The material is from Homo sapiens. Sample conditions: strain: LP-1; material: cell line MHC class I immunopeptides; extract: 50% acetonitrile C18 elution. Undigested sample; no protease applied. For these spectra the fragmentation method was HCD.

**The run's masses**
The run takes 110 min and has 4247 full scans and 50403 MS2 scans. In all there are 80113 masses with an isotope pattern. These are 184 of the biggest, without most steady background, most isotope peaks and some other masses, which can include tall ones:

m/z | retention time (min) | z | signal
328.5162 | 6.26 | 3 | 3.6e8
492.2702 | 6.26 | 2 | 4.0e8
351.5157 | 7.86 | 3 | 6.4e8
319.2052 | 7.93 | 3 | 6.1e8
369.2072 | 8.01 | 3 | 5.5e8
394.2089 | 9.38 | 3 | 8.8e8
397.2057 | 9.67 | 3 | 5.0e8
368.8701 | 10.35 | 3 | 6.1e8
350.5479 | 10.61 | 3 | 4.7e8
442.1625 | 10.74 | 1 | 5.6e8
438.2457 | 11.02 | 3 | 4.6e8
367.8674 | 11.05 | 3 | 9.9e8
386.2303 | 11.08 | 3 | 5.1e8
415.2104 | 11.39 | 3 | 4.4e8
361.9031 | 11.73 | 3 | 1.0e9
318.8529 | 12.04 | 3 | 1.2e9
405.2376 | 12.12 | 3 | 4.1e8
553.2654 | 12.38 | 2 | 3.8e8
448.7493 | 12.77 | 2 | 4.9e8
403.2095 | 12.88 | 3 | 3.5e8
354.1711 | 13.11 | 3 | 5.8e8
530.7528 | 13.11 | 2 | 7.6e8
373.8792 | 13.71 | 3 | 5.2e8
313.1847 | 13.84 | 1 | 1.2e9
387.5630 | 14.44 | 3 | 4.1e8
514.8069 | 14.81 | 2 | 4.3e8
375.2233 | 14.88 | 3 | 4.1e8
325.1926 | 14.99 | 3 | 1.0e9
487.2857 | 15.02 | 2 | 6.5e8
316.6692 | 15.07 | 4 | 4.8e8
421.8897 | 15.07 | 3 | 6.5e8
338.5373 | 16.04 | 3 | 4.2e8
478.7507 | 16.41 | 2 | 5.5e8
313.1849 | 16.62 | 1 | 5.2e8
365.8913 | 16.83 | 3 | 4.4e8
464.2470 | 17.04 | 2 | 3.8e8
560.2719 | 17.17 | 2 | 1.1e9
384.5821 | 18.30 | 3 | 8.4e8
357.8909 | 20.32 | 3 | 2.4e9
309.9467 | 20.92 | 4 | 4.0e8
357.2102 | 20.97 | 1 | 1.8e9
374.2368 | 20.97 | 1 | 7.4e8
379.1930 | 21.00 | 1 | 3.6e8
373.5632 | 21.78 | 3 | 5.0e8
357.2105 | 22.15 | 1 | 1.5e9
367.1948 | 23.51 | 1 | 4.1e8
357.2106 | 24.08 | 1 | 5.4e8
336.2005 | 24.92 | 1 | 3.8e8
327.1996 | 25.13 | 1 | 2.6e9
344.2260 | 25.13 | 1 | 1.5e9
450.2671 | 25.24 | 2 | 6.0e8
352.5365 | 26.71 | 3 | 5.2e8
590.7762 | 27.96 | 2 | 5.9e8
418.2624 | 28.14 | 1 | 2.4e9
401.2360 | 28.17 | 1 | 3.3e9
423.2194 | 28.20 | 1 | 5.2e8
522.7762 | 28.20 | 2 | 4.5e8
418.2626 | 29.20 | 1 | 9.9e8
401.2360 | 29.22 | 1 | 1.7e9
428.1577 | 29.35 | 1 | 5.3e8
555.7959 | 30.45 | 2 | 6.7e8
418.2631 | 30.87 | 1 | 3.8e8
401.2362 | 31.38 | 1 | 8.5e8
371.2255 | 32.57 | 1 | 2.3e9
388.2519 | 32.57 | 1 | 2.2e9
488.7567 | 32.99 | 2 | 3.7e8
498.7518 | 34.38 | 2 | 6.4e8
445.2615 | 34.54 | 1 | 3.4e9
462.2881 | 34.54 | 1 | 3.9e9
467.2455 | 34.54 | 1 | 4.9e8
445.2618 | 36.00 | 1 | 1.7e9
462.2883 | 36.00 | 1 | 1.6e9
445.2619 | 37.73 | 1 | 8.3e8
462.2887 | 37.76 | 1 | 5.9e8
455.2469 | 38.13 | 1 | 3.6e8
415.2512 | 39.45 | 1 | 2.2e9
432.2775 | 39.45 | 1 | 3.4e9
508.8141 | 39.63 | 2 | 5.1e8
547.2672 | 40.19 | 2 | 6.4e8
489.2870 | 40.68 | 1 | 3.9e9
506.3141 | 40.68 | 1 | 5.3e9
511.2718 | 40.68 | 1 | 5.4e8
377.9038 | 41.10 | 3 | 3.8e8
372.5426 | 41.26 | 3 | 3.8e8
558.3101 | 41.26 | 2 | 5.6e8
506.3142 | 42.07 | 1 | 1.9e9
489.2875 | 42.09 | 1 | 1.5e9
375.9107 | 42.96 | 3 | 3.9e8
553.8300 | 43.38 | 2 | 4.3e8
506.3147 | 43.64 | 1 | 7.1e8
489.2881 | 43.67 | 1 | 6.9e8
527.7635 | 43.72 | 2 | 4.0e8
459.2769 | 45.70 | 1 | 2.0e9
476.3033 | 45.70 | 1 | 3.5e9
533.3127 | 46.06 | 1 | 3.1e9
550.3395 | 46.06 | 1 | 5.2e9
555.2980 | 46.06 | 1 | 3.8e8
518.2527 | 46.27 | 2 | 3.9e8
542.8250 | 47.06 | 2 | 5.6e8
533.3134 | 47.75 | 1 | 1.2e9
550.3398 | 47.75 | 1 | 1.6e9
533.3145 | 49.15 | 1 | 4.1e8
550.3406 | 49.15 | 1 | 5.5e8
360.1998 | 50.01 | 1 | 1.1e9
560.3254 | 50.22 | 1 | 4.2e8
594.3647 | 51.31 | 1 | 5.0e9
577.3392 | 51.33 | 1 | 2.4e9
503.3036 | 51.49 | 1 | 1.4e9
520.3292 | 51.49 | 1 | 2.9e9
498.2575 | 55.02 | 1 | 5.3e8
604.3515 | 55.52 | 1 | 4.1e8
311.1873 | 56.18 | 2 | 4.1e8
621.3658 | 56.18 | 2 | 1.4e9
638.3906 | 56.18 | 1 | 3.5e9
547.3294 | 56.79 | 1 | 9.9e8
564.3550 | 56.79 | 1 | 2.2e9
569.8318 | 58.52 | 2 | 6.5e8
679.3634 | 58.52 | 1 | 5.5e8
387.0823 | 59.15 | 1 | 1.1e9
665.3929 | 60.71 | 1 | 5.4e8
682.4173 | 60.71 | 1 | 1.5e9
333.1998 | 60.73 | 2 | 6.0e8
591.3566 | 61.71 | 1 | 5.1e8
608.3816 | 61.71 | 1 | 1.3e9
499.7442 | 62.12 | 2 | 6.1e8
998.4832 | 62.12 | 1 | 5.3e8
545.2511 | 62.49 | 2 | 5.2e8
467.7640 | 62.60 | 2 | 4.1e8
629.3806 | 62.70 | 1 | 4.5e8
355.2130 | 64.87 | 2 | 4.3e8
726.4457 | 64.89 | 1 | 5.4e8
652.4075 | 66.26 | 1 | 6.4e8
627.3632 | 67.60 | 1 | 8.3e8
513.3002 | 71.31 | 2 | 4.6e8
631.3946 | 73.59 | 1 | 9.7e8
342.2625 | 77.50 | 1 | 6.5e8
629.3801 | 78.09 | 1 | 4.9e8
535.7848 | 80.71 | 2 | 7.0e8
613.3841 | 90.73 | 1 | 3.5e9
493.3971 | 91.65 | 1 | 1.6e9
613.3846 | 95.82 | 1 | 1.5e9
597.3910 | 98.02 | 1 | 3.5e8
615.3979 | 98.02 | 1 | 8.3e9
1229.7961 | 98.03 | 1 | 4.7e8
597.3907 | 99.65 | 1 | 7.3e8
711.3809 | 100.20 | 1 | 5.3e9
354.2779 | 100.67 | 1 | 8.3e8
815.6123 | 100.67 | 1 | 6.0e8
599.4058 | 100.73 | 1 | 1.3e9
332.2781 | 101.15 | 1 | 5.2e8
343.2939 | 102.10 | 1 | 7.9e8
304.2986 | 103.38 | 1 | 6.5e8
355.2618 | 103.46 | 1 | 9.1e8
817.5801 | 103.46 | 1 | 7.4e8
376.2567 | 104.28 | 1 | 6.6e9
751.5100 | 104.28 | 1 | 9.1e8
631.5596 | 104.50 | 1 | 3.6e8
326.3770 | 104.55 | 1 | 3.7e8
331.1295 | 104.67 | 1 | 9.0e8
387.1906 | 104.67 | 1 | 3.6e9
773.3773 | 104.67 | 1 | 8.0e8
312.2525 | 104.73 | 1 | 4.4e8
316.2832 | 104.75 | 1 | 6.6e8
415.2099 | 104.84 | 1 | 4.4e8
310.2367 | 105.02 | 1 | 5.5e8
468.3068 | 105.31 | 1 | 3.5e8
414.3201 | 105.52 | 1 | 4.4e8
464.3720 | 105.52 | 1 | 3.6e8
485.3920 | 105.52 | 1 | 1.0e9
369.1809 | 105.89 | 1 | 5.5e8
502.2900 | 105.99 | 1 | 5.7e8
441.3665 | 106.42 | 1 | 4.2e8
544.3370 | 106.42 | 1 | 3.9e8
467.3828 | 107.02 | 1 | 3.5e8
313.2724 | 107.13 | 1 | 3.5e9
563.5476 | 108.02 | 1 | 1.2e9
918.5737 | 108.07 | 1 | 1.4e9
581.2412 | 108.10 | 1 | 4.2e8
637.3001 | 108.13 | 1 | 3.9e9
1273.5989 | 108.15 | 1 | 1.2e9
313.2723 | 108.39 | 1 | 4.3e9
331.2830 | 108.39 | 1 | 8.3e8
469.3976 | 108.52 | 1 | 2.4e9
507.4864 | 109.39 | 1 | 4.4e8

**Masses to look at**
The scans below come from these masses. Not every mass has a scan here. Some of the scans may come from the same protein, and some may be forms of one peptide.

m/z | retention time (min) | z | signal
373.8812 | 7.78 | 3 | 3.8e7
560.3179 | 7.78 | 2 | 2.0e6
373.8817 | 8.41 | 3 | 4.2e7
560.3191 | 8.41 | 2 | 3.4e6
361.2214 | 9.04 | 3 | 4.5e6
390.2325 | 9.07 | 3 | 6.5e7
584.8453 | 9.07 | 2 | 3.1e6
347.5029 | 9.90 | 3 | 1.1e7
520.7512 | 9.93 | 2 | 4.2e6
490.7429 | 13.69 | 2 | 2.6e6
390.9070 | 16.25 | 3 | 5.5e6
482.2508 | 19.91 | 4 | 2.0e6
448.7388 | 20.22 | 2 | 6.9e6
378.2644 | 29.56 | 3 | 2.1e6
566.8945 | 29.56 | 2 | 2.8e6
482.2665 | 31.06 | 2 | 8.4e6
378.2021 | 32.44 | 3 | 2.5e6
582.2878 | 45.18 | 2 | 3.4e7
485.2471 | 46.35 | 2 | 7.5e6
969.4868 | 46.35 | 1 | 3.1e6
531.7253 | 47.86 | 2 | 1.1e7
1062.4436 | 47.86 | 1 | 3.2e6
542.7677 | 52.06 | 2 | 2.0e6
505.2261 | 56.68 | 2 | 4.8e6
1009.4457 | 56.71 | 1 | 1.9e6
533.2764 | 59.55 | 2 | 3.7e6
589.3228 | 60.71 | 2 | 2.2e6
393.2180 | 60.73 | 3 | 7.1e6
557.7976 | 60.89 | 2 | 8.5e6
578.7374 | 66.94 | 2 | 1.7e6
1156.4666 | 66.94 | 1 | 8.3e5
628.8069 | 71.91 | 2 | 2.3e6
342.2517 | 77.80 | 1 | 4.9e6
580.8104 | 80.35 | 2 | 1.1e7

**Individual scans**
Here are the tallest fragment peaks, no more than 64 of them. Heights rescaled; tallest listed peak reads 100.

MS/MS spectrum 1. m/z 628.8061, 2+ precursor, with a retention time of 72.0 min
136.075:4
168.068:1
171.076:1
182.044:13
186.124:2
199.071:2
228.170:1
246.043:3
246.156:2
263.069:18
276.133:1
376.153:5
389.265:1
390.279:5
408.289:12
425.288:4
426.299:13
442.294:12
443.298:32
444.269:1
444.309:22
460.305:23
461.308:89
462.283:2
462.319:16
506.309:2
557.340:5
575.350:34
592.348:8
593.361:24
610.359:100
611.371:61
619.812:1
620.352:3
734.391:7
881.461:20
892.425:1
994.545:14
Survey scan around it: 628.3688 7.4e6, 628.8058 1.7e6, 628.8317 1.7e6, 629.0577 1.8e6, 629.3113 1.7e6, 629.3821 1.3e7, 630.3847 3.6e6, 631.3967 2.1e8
Ions assigned: 881.461 y7, 263.069 b2, 994.545 y8, 734.391 y6, 376.153 b3, 620.352 y5, 246.156 y2, 199.071 b2-CH4SO, 506.309 y4
Best candidate: DM[Oxidation]IFNNFLAR
Chance of being right: 90%
From: Cytoplasmic dynein 1 heavy chain 1 (DYNC1H1, Q14204)

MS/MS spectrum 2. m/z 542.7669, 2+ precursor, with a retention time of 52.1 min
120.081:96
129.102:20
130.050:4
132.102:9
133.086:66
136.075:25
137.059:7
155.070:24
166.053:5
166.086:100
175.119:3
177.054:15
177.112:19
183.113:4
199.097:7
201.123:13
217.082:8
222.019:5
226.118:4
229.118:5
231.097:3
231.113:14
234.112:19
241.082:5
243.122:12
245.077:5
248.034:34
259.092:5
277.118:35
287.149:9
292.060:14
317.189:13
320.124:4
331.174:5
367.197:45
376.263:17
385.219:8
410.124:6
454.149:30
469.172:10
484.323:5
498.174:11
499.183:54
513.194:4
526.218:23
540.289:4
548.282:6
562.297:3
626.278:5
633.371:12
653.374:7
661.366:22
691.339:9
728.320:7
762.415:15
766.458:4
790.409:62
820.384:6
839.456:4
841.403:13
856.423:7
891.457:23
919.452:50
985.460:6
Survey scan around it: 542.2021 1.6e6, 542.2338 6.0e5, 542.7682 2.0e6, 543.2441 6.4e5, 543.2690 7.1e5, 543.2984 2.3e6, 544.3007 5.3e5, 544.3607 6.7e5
Ions assigned: 166.086 y1, 120.081 immonium F, 790.409 b6, 919.452 b7, 277.118 y2-H2O, 136.075 immonium Y, 891.457 a7, 661.366 b5, 762.415 a6, 201.123 a2, 633.371 a5, 385.219 b3, 856.423 y6, 985.460 y7, 548.282 b4, 229.118 b2, 562.297 internal ERYL
Best candidate: VERYLEEF
Chance of being right: 99%
From: Inositol-pentakisphosphate 2-kinase (IPPK, Q9H8X2)

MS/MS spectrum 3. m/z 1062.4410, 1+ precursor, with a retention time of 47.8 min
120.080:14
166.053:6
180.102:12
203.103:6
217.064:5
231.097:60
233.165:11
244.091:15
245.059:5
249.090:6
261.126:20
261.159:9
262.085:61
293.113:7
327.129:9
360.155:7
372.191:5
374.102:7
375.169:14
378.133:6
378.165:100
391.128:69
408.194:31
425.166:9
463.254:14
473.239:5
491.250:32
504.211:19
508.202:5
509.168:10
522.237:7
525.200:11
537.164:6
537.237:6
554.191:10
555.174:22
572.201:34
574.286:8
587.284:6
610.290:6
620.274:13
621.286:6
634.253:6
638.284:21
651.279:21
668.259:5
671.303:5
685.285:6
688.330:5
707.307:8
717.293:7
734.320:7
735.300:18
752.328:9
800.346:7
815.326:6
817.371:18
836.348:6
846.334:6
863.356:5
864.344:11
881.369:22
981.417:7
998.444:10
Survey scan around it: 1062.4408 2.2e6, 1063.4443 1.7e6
Ions assigned: 378.165 b3, 391.128 internal M[Oxidation]NE, 262.085 internal M[Oxidation]N, 231.097 b2, 572.201 y4, 491.250 b4, 408.194 internal FIM[Oxidation], 555.174 y4-NH3, 881.369 b7, 638.284 b5, 261.126 internal IM[Oxidation], 504.211 internal IM[Oxidation]NE, 735.300 b6-NH3, 817.371 b7-CH4SO, 244.091 internal NE, 463.254 a4, 120.080 immonium F, 375.169 internal IM[Oxidation]N, 620.274 b5-H2O, 864.344 b7-NH3, 233.165 internal FI-CO, 554.191 y4-H2O, 998.444 precursor-CH4SO, 425.166 y3, 261.159 internal FI, 752.328 b6, 574.286 b5-CH4SO, 522.237 internal FIM[Oxidation]N, 293.113 y2-H2O, 734.320 b6-H2O, 685.285 y5, 203.103 a2, 610.290 a5, 537.237 internal EFIM[Oxidation], 815.326 y6-NH3, 621.286 y5-CH4SO, 668.259 y5-NH3, 473.239 b4-H2O, 688.330 b6-CH4SO, 863.356 b7-H2O, 508.202 y4-CH4SO
Best candidate: TEFIM[Oxidation]NEY
Chance of being right: 99%
From: Cytoplasmic dynein 1 heavy chain 1 (DYNC1H1, Q14204)

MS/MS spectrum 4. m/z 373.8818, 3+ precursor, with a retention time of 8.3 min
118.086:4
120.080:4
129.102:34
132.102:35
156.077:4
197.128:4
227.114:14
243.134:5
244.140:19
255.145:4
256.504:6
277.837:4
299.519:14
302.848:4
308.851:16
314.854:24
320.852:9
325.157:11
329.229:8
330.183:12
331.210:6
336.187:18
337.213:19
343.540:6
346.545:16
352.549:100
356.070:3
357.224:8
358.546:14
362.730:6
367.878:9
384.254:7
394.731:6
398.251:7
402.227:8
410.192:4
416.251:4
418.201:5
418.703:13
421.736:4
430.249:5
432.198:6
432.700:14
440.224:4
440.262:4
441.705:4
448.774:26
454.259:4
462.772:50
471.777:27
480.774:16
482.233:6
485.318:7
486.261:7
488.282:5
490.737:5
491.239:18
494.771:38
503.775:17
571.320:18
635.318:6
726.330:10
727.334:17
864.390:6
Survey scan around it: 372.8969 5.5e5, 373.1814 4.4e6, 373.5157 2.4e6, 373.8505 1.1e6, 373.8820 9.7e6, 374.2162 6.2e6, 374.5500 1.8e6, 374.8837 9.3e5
Ions assigned: 352.549 precursor-CH4SO^3+, 494.771 b8^2+, 132.102 y1, 244.140 b2, 571.320 y5-CH4SO, 227.114 b2-NH3, 367.878 precursor-H2O^3+, 357.224 b3, 329.229 a3, 486.261 b8-NH3^2+, 485.318 b4, 635.318 y5, 394.731 b6^2+, 243.134 y2-H2O, 430.249 b7^2+, 488.282 y4, 421.736 b7-NH3^2+
Best candidate: SRLKM[Oxidation]RAEL
Chance of being right: 99%
From: Cytoplasmic dynein 1 heavy chain 1 (DYNC1H1, Q14204)

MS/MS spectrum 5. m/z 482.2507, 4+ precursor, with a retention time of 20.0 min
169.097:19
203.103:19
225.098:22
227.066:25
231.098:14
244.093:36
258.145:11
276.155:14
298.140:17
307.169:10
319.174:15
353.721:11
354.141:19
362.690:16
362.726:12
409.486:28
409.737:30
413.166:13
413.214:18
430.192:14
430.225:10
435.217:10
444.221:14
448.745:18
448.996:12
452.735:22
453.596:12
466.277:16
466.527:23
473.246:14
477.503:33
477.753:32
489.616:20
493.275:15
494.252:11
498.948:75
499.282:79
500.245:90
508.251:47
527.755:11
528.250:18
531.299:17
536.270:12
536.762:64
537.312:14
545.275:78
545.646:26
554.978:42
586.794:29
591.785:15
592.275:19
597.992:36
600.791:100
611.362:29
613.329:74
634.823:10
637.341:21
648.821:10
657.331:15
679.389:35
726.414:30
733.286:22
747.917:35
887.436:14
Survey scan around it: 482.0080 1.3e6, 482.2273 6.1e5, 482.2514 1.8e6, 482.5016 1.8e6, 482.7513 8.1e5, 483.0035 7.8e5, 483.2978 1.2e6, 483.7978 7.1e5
Ions assigned: 600.791 b10^2+, 500.245 y4, 613.329 y5, 536.762 b9^2+, 508.251 b8^2+, 477.753 precursor-H2O^4+, 726.414 y6, 637.341 b5, 354.141 internal SHE, 592.275 b10-NH3^2+, 413.214 y3, 528.250 b9-NH3^2+, 362.690 b6^2+, 591.785 b10-H2O^2+, 319.174 b5^2+, 657.331 b11^2+, 444.221 b7^2+, 276.155 y2, 887.436 b7, 527.755 b9-H2O^2+, 258.145 y2-H2O, 648.821 b11-NH3^2+, 435.217 b7-H2O^2+, 307.169 y5^2+
Best candidate: ERTIHSYQGQIISHEK
Chance of being right: 99%
From: Melanoma inhibitory activity protein 2 (MIA2, Q96PC5)

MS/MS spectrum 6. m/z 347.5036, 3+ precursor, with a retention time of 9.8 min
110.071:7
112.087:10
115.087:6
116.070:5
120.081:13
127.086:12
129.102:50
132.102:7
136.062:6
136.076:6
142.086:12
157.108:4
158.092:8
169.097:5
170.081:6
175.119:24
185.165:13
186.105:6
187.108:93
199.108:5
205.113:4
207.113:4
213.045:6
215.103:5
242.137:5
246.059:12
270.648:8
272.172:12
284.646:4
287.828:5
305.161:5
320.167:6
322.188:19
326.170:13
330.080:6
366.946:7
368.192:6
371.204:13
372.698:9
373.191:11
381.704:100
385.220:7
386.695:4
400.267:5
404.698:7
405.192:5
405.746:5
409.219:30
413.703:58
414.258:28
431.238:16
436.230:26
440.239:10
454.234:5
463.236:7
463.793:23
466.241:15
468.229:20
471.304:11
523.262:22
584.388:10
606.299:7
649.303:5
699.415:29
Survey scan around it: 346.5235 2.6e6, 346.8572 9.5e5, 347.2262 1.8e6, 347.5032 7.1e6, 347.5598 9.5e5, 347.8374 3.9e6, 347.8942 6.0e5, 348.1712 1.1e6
Ions assigned: 381.704 y7-CH4SO^2+, 187.108 a2, 413.703 y7^2+, 409.219 y3, 175.119 y1, 523.262 y5, 322.188 y2, 431.238 y8-CH4SO^2+, 466.241 y4, 326.170 precursor-CH4SO^3+, 120.081 immonium F, 371.204 b3, 112.087 immonium R-NH3, 158.092 y1-NH3, 404.698 y7-H2O^2+, 463.236 y8^2+, 606.299 y6-CH4SO, 186.105 b3^2+, 454.234 y8-H2O^2+, 405.192 y7-NH3^2+, 215.103 b2, 305.161 y2-NH3, 205.113 y3^2+, 157.108 y1-H2O
Best candidate: DVRM[Oxidation]GGSFR
Chance of being right: 99%
From: Neuroepithelial cell-transforming gene 1 protein (NET1, Q7Z628)

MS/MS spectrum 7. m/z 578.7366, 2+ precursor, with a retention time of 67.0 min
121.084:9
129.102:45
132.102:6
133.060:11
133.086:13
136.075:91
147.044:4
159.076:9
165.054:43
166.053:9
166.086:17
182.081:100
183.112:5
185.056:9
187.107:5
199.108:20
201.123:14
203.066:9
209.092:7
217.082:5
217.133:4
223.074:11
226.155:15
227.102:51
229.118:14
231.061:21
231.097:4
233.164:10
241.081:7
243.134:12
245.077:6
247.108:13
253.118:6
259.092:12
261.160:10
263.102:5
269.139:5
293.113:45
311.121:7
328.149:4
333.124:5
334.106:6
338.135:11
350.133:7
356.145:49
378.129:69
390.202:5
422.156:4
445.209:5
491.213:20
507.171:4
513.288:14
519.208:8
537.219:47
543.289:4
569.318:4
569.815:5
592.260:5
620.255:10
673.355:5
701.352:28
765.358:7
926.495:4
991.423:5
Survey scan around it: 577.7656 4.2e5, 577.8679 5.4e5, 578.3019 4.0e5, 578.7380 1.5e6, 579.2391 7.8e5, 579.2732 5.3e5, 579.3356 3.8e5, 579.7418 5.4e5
Ions assigned: 182.081 y1, 136.075 immonium Y, 378.129 b3, 227.102 internal EP, 356.145 internal EPE, 537.219 y4, 293.113 y2-H2O, 231.061 b2, 199.108 internal EP-CO, 491.213 b4, 243.134 internal LE, 259.092 internal EE, 338.135 internal EPE-H2O, 233.164 internal FL-CO, 620.255 b5, 261.160 internal FL, 203.066 a2, 519.208 y4-H2O, 350.133 a3, 241.081 internal EE-H2O, 311.121 y2, 209.092 internal EP-H2O, 263.102 internal DF, 592.260 a5, 390.202 internal FLE, 422.156 y3-H2O, 231.097 internal EE-CO
Best candidate: DDFLEPEEY
Chance of being right: 99%
From: Condensin-2 complex subunit H2 (NCAPH2, Q6IBW4)

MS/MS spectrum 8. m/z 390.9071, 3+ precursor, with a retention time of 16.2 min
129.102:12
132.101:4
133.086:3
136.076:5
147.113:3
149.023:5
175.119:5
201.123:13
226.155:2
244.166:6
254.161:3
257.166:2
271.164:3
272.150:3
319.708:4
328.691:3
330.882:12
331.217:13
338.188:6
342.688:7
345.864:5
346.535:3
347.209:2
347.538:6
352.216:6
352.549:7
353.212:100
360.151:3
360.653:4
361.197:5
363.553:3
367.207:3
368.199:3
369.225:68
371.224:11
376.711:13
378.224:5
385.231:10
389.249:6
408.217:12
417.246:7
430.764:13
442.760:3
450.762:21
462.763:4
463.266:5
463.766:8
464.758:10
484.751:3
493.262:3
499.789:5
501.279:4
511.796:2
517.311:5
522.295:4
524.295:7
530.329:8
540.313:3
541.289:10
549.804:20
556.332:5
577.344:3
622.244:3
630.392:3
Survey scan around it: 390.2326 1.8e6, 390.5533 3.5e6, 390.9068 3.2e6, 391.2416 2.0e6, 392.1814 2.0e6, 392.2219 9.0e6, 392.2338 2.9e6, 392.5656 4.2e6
Ions assigned: 385.231 precursor-NH3^3+, 524.295 b4-NH3, 389.249 y3, 517.311 y4, 132.101 y1, 630.392 y5, 271.164 b4^2+, 511.796 b8-NH3^2+
Best candidate: RVRELQTRL
Chance of being right: 90%
From: Colorectal mutant cancer protein (MCC, P23508)

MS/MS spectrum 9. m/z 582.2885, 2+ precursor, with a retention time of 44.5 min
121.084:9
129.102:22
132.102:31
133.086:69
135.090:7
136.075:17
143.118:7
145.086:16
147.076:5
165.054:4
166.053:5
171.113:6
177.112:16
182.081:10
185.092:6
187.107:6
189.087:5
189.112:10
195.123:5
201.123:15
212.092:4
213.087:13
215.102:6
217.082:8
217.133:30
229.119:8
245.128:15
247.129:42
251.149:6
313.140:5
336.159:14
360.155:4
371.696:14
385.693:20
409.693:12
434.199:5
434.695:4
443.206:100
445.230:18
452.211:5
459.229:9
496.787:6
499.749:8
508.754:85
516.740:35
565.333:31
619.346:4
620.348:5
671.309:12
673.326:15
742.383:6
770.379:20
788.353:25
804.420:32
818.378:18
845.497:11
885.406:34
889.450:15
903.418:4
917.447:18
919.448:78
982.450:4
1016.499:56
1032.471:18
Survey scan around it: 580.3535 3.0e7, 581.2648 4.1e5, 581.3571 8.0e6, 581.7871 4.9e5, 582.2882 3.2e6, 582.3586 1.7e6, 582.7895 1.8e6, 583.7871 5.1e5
Ions assigned: 508.754 y9^2+, 919.448 y8, 1016.499 y9, 247.129 y2, 516.740 b9^2+, 804.420 y7, 132.102 y1, 217.133 a2, 917.447 b8, 818.378 b7, 1032.471 b9, 889.450 a8, 245.128 b2, 213.087 internal PD, 409.693 b7^2+, 671.309 internal PDSRTN, 459.229 b8^2+, 229.119 y2-H2O, 499.749 y9-H2O^2+, 185.092 internal PD-CO, 187.107 internal VD-CO, 215.102 internal VD, 360.155 b3
Best candidate: FPDSRTNVDL
Chance of being right: 99%
From: Condensin-2 complex subunit H2 (NCAPH2, Q6IBW4)

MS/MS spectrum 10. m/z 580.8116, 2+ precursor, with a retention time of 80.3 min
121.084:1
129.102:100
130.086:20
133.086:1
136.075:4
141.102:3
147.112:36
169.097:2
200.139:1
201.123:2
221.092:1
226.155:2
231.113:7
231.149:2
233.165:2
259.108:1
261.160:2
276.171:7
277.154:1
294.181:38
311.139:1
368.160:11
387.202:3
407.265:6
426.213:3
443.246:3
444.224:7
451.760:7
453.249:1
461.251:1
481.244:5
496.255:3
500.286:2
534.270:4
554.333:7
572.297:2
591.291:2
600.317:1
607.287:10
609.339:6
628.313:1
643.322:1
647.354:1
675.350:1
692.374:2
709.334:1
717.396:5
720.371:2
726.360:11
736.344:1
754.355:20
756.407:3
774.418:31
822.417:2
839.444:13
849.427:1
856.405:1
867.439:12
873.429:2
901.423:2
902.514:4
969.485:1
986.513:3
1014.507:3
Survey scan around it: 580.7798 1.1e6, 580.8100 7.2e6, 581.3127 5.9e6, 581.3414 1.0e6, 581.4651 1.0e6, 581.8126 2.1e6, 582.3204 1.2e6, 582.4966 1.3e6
Ions assigned: 129.102 y1-H2O, 294.181 y2, 147.112 y1, 774.418 y6, 754.355 b6, 130.086 y1-NH3, 839.444 a7, 867.439 b7, 368.160 internal GYF, 726.360 a6, 607.287 b5, 444.224 b4, 554.333 y4, 231.113 a2, 451.760 y7^2+, 276.171 y2-H2O, 407.265 y3, 717.396 y5, 481.244 internal GYFI, 902.514 y7, 136.075 immonium Y, 443.246 y7-NH3^2+, 496.255 internal FKGY, 426.213 b4-H2O, 986.513 a8, 387.202 b3, 1014.507 b8, 572.297 precursor-NH3^2+, 233.165 internal FI-CO, 261.160 internal FI, 849.427 b7-H2O, 221.092 internal GY, 736.344 b6-H2O, 259.108 b2, 277.154 y2-NH3, 311.139 internal YF
Best candidate: [Gln->pyro-Glu]-QFKGYFIFK
Chance of being right: 99%
From: Serine/threonine-protein phosphatase 4 regulatory subunit 2 (PPP4R2, Q9NY27)

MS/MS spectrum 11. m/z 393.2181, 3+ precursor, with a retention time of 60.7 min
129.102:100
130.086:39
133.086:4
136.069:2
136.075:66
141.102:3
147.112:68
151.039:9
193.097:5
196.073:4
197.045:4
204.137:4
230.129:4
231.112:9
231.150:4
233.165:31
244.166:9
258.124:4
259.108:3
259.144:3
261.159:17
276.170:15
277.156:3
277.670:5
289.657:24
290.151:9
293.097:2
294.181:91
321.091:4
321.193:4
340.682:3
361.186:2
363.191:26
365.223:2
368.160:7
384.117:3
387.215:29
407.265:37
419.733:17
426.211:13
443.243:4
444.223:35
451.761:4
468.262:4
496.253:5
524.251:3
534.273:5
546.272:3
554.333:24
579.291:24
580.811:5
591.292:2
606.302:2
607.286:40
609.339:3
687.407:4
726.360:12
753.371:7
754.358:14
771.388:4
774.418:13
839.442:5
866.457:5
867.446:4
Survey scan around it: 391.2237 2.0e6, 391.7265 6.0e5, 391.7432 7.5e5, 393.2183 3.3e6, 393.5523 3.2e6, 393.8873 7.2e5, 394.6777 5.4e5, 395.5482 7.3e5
Relative to scan 10, the neutral mass is about 17.02 Da heavier. Recurring here: scan 10's y1, y2, y3, y4, y6 and y7^2+. Moved by the same mass: scan 10's b6 to 771.388.
Ions assigned: 129.102 y1-H2O, 294.181 y2, 147.112 y1, 136.075 immonium Y, 607.286 b5-NH3, 130.086 y1-NH3, 407.265 y3, 444.223 b4-NH3, 233.165 internal FI-CO, 387.215 precursor-H2O^3+, 554.333 y4, 261.159 internal FI, 276.170 y2-H2O, 754.358 b6-NH3, 774.418 y6, 368.160 internal GYF, 753.371 b6-H2O, 277.670 y4^2+, 866.457 b7-H2O, 496.253 internal FKGY, 443.243 b4-H2O, 451.761 y7^2+, 867.446 b7-NH3, 204.137 y3^2+, 258.124 b2-H2O, 771.388 b6, 259.108 b2-NH3, 277.156 y2-NH3, 606.302 b5-H2O
Best candidate: QFKGYFIFK
Chance of being right: 99%
From: Serine/threonine-protein phosphatase 4 regulatory subunit 2 (PPP4R2, Q9NY27)

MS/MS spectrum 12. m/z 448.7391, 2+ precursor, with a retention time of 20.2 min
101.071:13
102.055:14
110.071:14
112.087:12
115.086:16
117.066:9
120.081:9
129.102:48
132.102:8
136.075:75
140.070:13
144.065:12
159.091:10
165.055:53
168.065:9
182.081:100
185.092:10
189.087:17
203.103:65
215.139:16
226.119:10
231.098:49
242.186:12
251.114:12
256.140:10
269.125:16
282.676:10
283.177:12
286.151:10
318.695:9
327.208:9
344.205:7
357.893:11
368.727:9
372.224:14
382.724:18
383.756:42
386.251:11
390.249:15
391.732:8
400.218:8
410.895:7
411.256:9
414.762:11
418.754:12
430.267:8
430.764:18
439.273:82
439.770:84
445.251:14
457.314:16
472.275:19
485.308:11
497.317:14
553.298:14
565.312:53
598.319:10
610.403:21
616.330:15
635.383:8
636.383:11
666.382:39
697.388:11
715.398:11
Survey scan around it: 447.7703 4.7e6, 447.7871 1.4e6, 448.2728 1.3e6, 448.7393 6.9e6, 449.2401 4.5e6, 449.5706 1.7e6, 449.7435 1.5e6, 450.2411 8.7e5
Ions assigned: 182.081 y1, 136.075 immonium Y, 203.103 a2, 231.098 b2, 666.382 y6, 472.275 b4, 616.330 b6, 372.224 internal KGSV, 553.298 y5, 102.055 immonium E, 715.398 b7, 697.388 b7-H2O, 598.319 b6-H2O
Best candidate: TEIKGSVY
Chance of being right: 99%
From: Zinc finger-containing ubiquitin peptidase 1 (ZUP1, Q96AP4)

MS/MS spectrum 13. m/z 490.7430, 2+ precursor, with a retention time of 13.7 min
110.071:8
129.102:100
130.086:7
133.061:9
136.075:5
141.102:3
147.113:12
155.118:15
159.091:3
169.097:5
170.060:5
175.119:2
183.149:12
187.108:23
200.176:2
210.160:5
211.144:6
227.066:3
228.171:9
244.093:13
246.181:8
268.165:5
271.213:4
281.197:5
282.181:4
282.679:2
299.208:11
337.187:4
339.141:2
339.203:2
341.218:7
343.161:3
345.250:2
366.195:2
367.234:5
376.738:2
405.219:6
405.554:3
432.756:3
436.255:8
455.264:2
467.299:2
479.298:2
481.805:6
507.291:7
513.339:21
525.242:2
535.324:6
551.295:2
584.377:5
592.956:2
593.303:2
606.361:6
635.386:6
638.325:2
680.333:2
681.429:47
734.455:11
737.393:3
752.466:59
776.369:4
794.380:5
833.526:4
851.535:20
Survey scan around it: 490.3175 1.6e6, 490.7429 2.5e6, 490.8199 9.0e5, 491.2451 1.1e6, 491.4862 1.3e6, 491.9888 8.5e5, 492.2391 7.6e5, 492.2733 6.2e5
Ions assigned: 187.108 y2, 244.093 b2, 110.071 immonium H, 794.380 b7, 169.097 y2-H2O, 776.369 b7-H2O, 343.161 b3, 227.066 b2-NH3, 737.393 y7, 593.303 b5, 680.333 b6, 525.242 y5, 638.325 y6
Best candidate: DQVIHSNPA
Chance of being right: 90%
From: Protein PRRC2A (PRRC2A, P48634)
Likely co-fragmented peptide: KVAPAPAVVK, charge 2, m/z 490.32; its peaks: 147.113 y1, 228.171 b2, 246.181 y2, 299.208 b3, 345.250 y3, 467.299 b5, 513.339 y5, 584.377 y6, 635.386 b7, 681.429 y7, 734.455 b8, 752.466 y8, 833.526 b9, 851.535 y9

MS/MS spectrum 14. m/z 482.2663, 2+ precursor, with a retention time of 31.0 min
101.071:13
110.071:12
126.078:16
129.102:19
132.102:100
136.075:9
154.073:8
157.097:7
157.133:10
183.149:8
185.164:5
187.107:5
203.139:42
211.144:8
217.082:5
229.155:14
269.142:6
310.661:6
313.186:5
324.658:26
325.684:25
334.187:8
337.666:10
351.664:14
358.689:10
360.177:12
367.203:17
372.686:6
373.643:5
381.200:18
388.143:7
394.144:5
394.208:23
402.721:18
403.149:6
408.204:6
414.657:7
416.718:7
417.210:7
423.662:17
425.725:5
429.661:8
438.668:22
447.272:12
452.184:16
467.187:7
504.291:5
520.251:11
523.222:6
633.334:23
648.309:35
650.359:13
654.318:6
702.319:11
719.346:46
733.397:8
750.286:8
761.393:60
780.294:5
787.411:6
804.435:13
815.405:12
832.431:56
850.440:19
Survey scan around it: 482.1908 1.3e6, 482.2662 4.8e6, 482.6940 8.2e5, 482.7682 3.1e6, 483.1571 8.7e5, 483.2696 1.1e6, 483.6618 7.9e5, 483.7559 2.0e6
Ions assigned: 132.102 y1, 761.393 b7, 832.431 b8, 203.139 y2, 648.309 internal PVHGEQ, 633.334 b6, 850.440 y8, 381.200 b7^2+, 804.435 a8, 101.071 immonium Q, 447.272 b4, 110.071 immonium H, 815.405 b8-NH3, 520.251 internal PVHGE, 183.149 a2, 211.144 b2, 334.187 internal PVH, 733.397 a7, 417.210 y8-NH3^2+, 416.718 b8^2+, 372.686 b7-NH3^2+, 408.204 b8-NH3^2+, 654.318 y6, 425.725 y8^2+, 504.291 b5, 313.186 y3-H2O
Best candidate: LPVHGEQAL
Chance of being right: 99%
From: PAS domain-containing serine/threonine-protein kinase (PASK, Q96RG2)

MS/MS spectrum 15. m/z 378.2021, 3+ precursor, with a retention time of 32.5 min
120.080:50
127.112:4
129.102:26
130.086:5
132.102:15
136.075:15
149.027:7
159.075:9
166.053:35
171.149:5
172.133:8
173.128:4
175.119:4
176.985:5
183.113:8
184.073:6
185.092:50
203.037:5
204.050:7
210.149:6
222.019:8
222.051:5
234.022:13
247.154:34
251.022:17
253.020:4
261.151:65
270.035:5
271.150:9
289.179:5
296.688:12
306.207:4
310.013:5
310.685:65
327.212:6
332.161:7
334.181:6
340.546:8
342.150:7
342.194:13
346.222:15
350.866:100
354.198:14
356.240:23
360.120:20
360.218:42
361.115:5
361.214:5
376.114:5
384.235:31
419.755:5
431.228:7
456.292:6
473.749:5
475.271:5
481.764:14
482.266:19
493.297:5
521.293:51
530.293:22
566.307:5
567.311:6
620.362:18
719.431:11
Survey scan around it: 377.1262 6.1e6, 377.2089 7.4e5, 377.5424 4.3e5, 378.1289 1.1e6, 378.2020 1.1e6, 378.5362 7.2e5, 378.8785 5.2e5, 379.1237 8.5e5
Ions assigned: 261.151 b4^2+, 310.685 b5^2+, 521.293 b4, 120.080 immonium F, 360.218 b6^2+, 166.053 y1, 384.235 b3, 356.240 a3, 620.362 b5, 719.431 b6, 271.150 b2, 475.271 b8-H2O^2+, 493.297 a4
Best candidate: RNLHVVFTM[Oxidation]
Chance of being right: 99%
From: Cytoplasmic dynein 1 heavy chain 1 (DYNC1H1, Q14204)

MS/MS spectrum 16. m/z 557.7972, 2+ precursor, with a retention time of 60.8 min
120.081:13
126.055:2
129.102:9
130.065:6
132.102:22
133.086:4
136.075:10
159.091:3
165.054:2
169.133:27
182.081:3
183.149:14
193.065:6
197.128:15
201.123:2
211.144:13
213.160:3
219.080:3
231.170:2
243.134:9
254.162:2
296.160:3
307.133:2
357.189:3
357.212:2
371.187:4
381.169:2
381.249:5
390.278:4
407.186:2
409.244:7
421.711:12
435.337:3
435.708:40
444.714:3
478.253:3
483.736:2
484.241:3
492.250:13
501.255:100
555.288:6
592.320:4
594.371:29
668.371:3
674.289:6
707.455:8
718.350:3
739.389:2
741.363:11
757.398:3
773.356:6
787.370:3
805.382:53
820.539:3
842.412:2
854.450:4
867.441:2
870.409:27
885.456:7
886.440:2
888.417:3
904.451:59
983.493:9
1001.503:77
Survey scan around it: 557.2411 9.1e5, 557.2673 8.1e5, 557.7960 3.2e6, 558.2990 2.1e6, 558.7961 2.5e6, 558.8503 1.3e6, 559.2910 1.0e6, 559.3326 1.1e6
Ions assigned: 501.255 y8^2+, 1001.503 y8, 904.451 y7, 805.382 y6, 169.133 internal PV-CO, 132.102 y1, 197.128 internal PV, 183.149 a2, 211.144 b2, 492.250 b8^2+, 741.363 internal PVSRDW, 243.134 y2-H2O, 983.493 b8, 555.288 internal PVSRD, 854.450 b7, 668.371 b6, 484.241 b8-NH3^2+ iso1, 787.370 y6-H2O, 718.350 y5, 159.091 immonium W, 483.736 b8-NH3^2+, 886.440 y7-H2O
Best candidate: IPVSRDWEL
Chance of being right: 99%
From: Protein PRRC2A (PRRC2A, P48634)

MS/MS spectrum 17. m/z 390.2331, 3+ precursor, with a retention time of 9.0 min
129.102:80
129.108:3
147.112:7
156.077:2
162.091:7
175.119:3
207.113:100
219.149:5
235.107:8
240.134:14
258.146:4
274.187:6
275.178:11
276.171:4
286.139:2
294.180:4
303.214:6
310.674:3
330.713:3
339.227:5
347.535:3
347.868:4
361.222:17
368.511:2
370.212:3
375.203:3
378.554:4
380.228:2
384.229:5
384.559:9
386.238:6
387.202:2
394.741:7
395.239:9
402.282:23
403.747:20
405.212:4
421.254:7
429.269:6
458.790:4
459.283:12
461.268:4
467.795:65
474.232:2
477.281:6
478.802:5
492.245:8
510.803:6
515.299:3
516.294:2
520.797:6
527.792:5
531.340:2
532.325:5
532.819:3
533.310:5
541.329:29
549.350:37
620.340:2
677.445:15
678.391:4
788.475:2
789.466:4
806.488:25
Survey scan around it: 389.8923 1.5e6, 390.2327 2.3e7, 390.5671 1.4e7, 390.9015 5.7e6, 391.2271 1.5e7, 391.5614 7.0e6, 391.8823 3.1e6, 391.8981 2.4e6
Ions assigned: 207.113 a2, 129.102 y1-H2O, 467.795 y7^2+, 549.350 y4, 541.329 y8^2+, 806.488 y6, 402.282 y3, 403.747 y6^2+, 361.222 y8^3+, 677.445 y5, 240.134 internal KE-H2O, 459.283 y7-NH3^2+, 275.178 y4^2+, 384.559 precursor-NH3^3+, 395.239 y6-NH3^2+, 235.107 b2, 492.245 b4, 147.112 y1, 394.741 y6-H2O^2+, 386.238 internal KEK, 303.214 y2, 532.325 y4-NH3, 384.229 precursor-H2O^3+, 533.310 internal FKEK, 339.227 y5^2+, 405.212 internal FKE, 789.466 y6-NH3, 458.790 y7-H2O^2+, 276.171 internal FK, 258.146 internal KE, 375.203 b6-H2O^2+, 532.819 y8-NH3^2+, 310.674 b5^2+, 330.713 y5-NH3^2+, 531.340 y4-H2O, 474.232 b4-H2O, 620.340 b5, 387.202 internal FKE-H2O, 788.475 y6-H2O
Best candidate: SFKEKFVRK
Chance of being right: 99%
From: HIG1 domain family member 2A, mitochondrial (HIGD2A, Q9BW72)

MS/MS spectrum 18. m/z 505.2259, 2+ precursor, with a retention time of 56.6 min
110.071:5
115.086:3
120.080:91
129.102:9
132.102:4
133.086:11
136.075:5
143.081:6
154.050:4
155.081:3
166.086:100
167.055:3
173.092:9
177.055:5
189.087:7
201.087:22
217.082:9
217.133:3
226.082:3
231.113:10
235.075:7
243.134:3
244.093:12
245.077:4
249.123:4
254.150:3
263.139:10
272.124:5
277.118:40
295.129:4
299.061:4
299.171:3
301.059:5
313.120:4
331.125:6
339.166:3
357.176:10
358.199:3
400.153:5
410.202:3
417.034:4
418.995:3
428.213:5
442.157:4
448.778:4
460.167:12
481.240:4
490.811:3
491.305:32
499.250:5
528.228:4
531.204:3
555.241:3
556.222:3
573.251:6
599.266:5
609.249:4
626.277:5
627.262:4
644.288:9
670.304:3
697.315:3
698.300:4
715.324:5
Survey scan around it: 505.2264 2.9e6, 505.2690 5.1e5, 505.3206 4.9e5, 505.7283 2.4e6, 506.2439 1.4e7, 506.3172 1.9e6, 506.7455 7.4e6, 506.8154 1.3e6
Ions assigned: 166.086 y1, 120.080 immonium F, 277.118 y2-H2O, 201.087 internal AE, 244.093 internal EN, 460.167 b4, 357.176 internal NEL, 173.092 internal AE-CO, 644.288 b6, 217.082 b2, 189.087 a2, 143.081 internal AA, 331.125 b3, 573.251 b5, 428.213 internal NELA, 272.124 internal AAE, 715.324 b7, 626.277 b6-H2O, 295.129 y2, 627.262 b6-NH3, 442.157 b4-H2O, 698.300 b7-NH3, 243.134 internal EL, 555.241 b5-H2O, 339.166 internal NEL-H2O, 115.086 internal AA-CO, 697.315 b7-H2O, 226.082 internal EN-H2O, 556.222 b5-NH3
Best candidate: SENELAAEF
Chance of being right: 99%
From: Colorectal mutant cancer protein (MCC, P23508)

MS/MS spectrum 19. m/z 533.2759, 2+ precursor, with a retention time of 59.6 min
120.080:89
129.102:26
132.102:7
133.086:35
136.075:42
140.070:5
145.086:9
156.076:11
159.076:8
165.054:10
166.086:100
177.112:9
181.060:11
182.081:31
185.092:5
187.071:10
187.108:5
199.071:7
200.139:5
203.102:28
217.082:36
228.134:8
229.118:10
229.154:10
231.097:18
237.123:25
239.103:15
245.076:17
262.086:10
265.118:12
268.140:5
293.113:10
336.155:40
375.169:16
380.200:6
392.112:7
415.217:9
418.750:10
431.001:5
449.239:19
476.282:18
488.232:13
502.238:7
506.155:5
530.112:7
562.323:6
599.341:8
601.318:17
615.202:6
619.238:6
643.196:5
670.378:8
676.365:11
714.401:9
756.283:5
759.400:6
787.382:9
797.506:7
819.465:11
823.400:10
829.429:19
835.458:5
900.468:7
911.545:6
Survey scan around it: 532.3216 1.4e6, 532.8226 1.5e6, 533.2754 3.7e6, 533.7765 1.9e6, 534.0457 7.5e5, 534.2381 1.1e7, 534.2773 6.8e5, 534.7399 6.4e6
Ions assigned: 166.086 y1, 120.080 immonium F, 203.102 a2, 237.123 y2, 829.429 b7, 231.097 b2, 601.318 b5, 488.232 b4, 415.217 b7^2+, 714.401 b6, 900.468 b8, 835.458 y7
Best candidate: TEKEILDAF
Chance of being right: 99%
From: Prosaposin (PSAP, P07602)

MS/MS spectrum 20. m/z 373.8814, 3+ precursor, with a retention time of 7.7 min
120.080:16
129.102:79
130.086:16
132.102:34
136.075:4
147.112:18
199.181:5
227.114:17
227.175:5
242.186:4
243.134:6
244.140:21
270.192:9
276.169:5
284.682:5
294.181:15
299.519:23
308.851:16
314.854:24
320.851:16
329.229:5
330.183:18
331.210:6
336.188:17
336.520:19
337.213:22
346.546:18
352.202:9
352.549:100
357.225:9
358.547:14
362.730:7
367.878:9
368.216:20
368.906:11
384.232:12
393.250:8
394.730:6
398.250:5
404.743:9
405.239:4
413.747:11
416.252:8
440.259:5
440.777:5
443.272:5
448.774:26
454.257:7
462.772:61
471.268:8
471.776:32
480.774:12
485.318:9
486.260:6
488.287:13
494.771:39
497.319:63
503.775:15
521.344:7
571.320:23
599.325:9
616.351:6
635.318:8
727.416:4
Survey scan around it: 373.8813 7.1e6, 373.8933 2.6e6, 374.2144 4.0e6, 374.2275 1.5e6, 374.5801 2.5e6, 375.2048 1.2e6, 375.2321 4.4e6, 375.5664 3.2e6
Same precursor as scan 4. Recurring here: scan 4's b2, b3, b4, b6^2+, b8^2+, y1, y4 and y5.
Ions assigned: 352.549 precursor-CH4SO^3+, 494.771 b8^2+, 132.102 y1, 571.320 y5-CH4SO, 244.140 b2, 227.114 b2-NH3, 488.287 y4, 357.225 b3, 485.318 b4, 367.878 precursor-H2O^3+, 635.318 y5, 243.134 y2-H2O, 486.260 b8-NH3^2+, 394.730 b6^2+, 329.229 a3
Best candidate: SRLKM[Oxidation]RAEL
Chance of being right: 99%
From: Cytoplasmic dynein 1 heavy chain 1 (DYNC1H1, Q14204)

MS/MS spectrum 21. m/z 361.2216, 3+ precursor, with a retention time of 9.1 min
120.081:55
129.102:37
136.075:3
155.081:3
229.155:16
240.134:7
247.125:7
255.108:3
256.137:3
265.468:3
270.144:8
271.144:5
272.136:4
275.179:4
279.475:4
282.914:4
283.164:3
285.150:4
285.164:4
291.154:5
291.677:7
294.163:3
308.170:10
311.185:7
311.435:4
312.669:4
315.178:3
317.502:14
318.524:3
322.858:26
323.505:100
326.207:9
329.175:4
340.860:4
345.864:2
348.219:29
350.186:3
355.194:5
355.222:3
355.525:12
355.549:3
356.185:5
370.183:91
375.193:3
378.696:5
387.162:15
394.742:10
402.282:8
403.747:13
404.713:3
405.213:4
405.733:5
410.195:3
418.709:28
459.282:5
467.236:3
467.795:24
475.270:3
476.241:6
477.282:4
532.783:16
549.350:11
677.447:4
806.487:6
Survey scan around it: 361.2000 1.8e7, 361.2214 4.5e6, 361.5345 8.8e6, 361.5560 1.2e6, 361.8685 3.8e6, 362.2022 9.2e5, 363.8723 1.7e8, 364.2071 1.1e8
Relative to scan 17, the neutral mass is about 87.03 Da lighter. Shared peaks include that scan's y3, y4, y4^2+, y5, y6, y6^2+ and y7^2+. Moved by the same mass: scan 17's b4 to 405.213 (b3 here).
Ions assigned: 120.081 immonium F, 129.102 y1-H2O, 467.795 y7^2+, 403.747 y6^2+, 549.350 y4, 394.742 y6-H2O^2+, 402.282 y3, 806.487 y6, 459.282 y7-NH3^2+, 405.213 b3, 677.447 y5, 275.179 y4^2+, 355.222 precursor-H2O^3+, 355.549 precursor-NH3^3+
Best candidate: FKEKFVRK
Chance of being right: 99%
From: HIG1 domain family member 2A, mitochondrial (HIGD2A, Q9BW72)

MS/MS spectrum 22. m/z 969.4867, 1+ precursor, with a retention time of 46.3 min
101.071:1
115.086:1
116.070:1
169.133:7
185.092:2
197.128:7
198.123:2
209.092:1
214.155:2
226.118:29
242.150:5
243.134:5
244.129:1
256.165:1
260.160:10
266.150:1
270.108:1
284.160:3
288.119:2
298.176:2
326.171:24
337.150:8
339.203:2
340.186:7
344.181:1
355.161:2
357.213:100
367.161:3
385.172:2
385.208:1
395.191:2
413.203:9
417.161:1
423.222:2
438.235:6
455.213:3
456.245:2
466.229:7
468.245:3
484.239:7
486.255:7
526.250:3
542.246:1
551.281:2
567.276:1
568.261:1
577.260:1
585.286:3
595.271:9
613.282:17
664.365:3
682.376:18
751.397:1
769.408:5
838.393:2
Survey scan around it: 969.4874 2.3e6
Ions assigned: 357.213 y3, 226.118 internal PQ, 326.171 internal PVE, 682.376 y6, 613.282 b6, 260.160 y2, 595.271 b6-H2O, 413.203 internal SPVE, 337.150 internal EPQ-H2O, 486.255 y4, 466.229 b5-H2O, 484.239 b5, 169.133 internal PV-CO, 197.128 internal PV, 769.408 y7, 242.150 y2-H2O, 468.245 y4-H2O, 664.365 y6-H2O, 585.286 a6, 367.161 b4-H2O, 284.160 internal SPV, 288.119 b3, 551.281 internal PVEPQ, 198.123 internal PQ-CO, 456.245 a5, 339.203 y3-H2O, 355.161 internal EPQ, 185.092 internal SP, 385.172 b4, 838.393 b8, 423.222 internal PVEP, 751.397 y7-H2O, 101.071 immonium Q, 266.150 internal SPV-H2O
Best candidate: EASPVEPQL
Chance of being right: 99%
From: Protein PRRC2A (PRRC2A, P48634)

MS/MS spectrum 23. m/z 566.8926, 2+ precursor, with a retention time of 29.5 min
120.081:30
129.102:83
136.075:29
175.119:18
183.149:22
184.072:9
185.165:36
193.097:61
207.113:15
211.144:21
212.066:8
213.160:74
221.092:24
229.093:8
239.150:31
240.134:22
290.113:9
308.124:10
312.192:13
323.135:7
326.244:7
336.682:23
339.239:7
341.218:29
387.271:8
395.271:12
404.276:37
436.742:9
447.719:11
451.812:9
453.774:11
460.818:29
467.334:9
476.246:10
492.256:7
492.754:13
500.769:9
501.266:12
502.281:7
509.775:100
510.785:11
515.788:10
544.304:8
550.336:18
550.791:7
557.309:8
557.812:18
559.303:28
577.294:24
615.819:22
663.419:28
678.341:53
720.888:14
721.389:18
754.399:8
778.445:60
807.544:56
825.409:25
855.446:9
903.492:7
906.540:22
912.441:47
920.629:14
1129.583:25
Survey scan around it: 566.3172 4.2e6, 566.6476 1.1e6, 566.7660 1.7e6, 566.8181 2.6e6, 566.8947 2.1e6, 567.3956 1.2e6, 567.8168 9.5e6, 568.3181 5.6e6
Ions assigned: 129.102 y1-H2O, 213.160 b2, 807.544 y7, 404.276 y7^2+, 185.165 a2, 460.818 y8^2+, 341.218 y3, 920.629 y8, 326.244 b3
Best candidate: IVLPLKKPPK
Chance of being right: 90%
From: Protein transport protein Sec31A (SEC31A, O94979)
Likely co-fragmented peptide: NNKDLYVLR, charge 2, m/z 567.82; its peaks: 175.119 y1, 229.093 b2, 387.271 y3, 550.336 y4, 663.419 y5, 778.445 y6, 906.540 y7

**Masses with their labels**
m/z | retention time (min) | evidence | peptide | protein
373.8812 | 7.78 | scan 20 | SRLKM[Oxidation]RAEL | DYNC1H1
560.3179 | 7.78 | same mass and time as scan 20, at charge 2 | SRLKM[Oxidation]RAEL | DYNC1H1
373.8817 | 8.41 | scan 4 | SRLKM[Oxidation]RAEL | DYNC1H1
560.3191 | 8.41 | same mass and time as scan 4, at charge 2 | SRLKM[Oxidation]RAEL | DYNC1H1
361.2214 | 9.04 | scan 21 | FKEKFVRK | HIGD2A
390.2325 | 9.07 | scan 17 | SFKEKFVRK | HIGD2A
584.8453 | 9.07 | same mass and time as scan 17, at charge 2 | SFKEKFVRK | HIGD2A
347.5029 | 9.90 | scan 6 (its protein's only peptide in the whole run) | DVRM[Oxidation]GGSFR | NET1 (rests on one peptide)
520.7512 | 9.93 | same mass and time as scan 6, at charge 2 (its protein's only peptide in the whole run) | DVRM[Oxidation]GGSFR | NET1 (rests on one peptide)
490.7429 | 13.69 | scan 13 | DQVIHSNPA | PRRC2A
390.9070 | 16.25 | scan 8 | RVRELQTRL | MCC
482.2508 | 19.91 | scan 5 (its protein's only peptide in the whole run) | ERTIHSYQGQIISHEK | MIA2 (rests on one peptide)
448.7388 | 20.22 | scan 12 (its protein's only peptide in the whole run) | TEIKGSVY | ZUP1 (rests on one peptide)
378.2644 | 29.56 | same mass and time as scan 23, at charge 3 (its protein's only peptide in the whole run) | IVLPLKKPPK | SEC31A (rests on one peptide)
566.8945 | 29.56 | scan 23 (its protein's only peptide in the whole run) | IVLPLKKPPK | SEC31A (rests on one peptide)
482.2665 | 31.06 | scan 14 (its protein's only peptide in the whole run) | LPVHGEQAL | PASK (rests on one peptide)
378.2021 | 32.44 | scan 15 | RNLHVVFTM[Oxidation] | DYNC1H1
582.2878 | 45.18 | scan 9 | FPDSRTNVDL | NCAPH2
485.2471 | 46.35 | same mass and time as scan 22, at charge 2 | EASPVEPQL | PRRC2A
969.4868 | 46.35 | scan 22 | EASPVEPQL | PRRC2A
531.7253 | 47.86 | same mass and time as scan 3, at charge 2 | TEFIM[Oxidation]NEY | DYNC1H1
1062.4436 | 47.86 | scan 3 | TEFIM[Oxidation]NEY | DYNC1H1
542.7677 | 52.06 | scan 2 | VERYLEEF | IPPK
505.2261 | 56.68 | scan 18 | SENELAAEF | MCC
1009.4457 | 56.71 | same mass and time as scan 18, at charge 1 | SENELAAEF | MCC
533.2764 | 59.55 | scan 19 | TEKEILDAF | PSAP
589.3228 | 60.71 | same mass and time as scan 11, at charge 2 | QFKGYFIFK | PPP4R2
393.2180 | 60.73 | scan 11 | QFKGYFIFK | PPP4R2
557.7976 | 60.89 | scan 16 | IPVSRDWEL | PRRC2A
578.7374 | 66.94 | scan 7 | DDFLEPEEY | NCAPH2
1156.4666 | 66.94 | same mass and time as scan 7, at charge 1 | DDFLEPEEY | NCAPH2
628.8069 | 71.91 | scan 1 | DM[Oxidation]IFNNFLAR | DYNC1H1
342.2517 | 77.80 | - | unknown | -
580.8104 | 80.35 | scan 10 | [Gln->pyro-Glu]-QFKGYFIFK | PPP4R2

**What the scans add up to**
- Scans 1, 3, 4, 15 and 20: 4 peptides of Cytoplasmic dynein 1 heavy chain 1 (DYNC1H1, Q14204). These scans cover residues 2372-2381, 2506-2514, 3060-3068 and 3597-3604 of its 4646 residues.
- Scans 7 and 9: 2 peptides of Condensin-2 complex subunit H2 (NCAPH2, Q6IBW4). These scans cover residues 124-133 and 436-444 of its 605 residues.
- Scans 8 and 18: 2 peptides of Colorectal mutant cancer protein (MCC, P23508). These scans cover residues 276-284 and 715-723 of its 829 residues.
- Scans 13, 16 and 22: 3 peptides of Protein PRRC2A (PRRC2A, P48634). These scans cover residues 585-593, 1466-1474 and 1793-1801 of its 2157 residues.
- Scans 17 and 21: 2 peptides of HIG1 domain family member 2A, mitochondrial (HIGD2A, Q9BW72). These scans cover residues 34-42 of its 106 residues.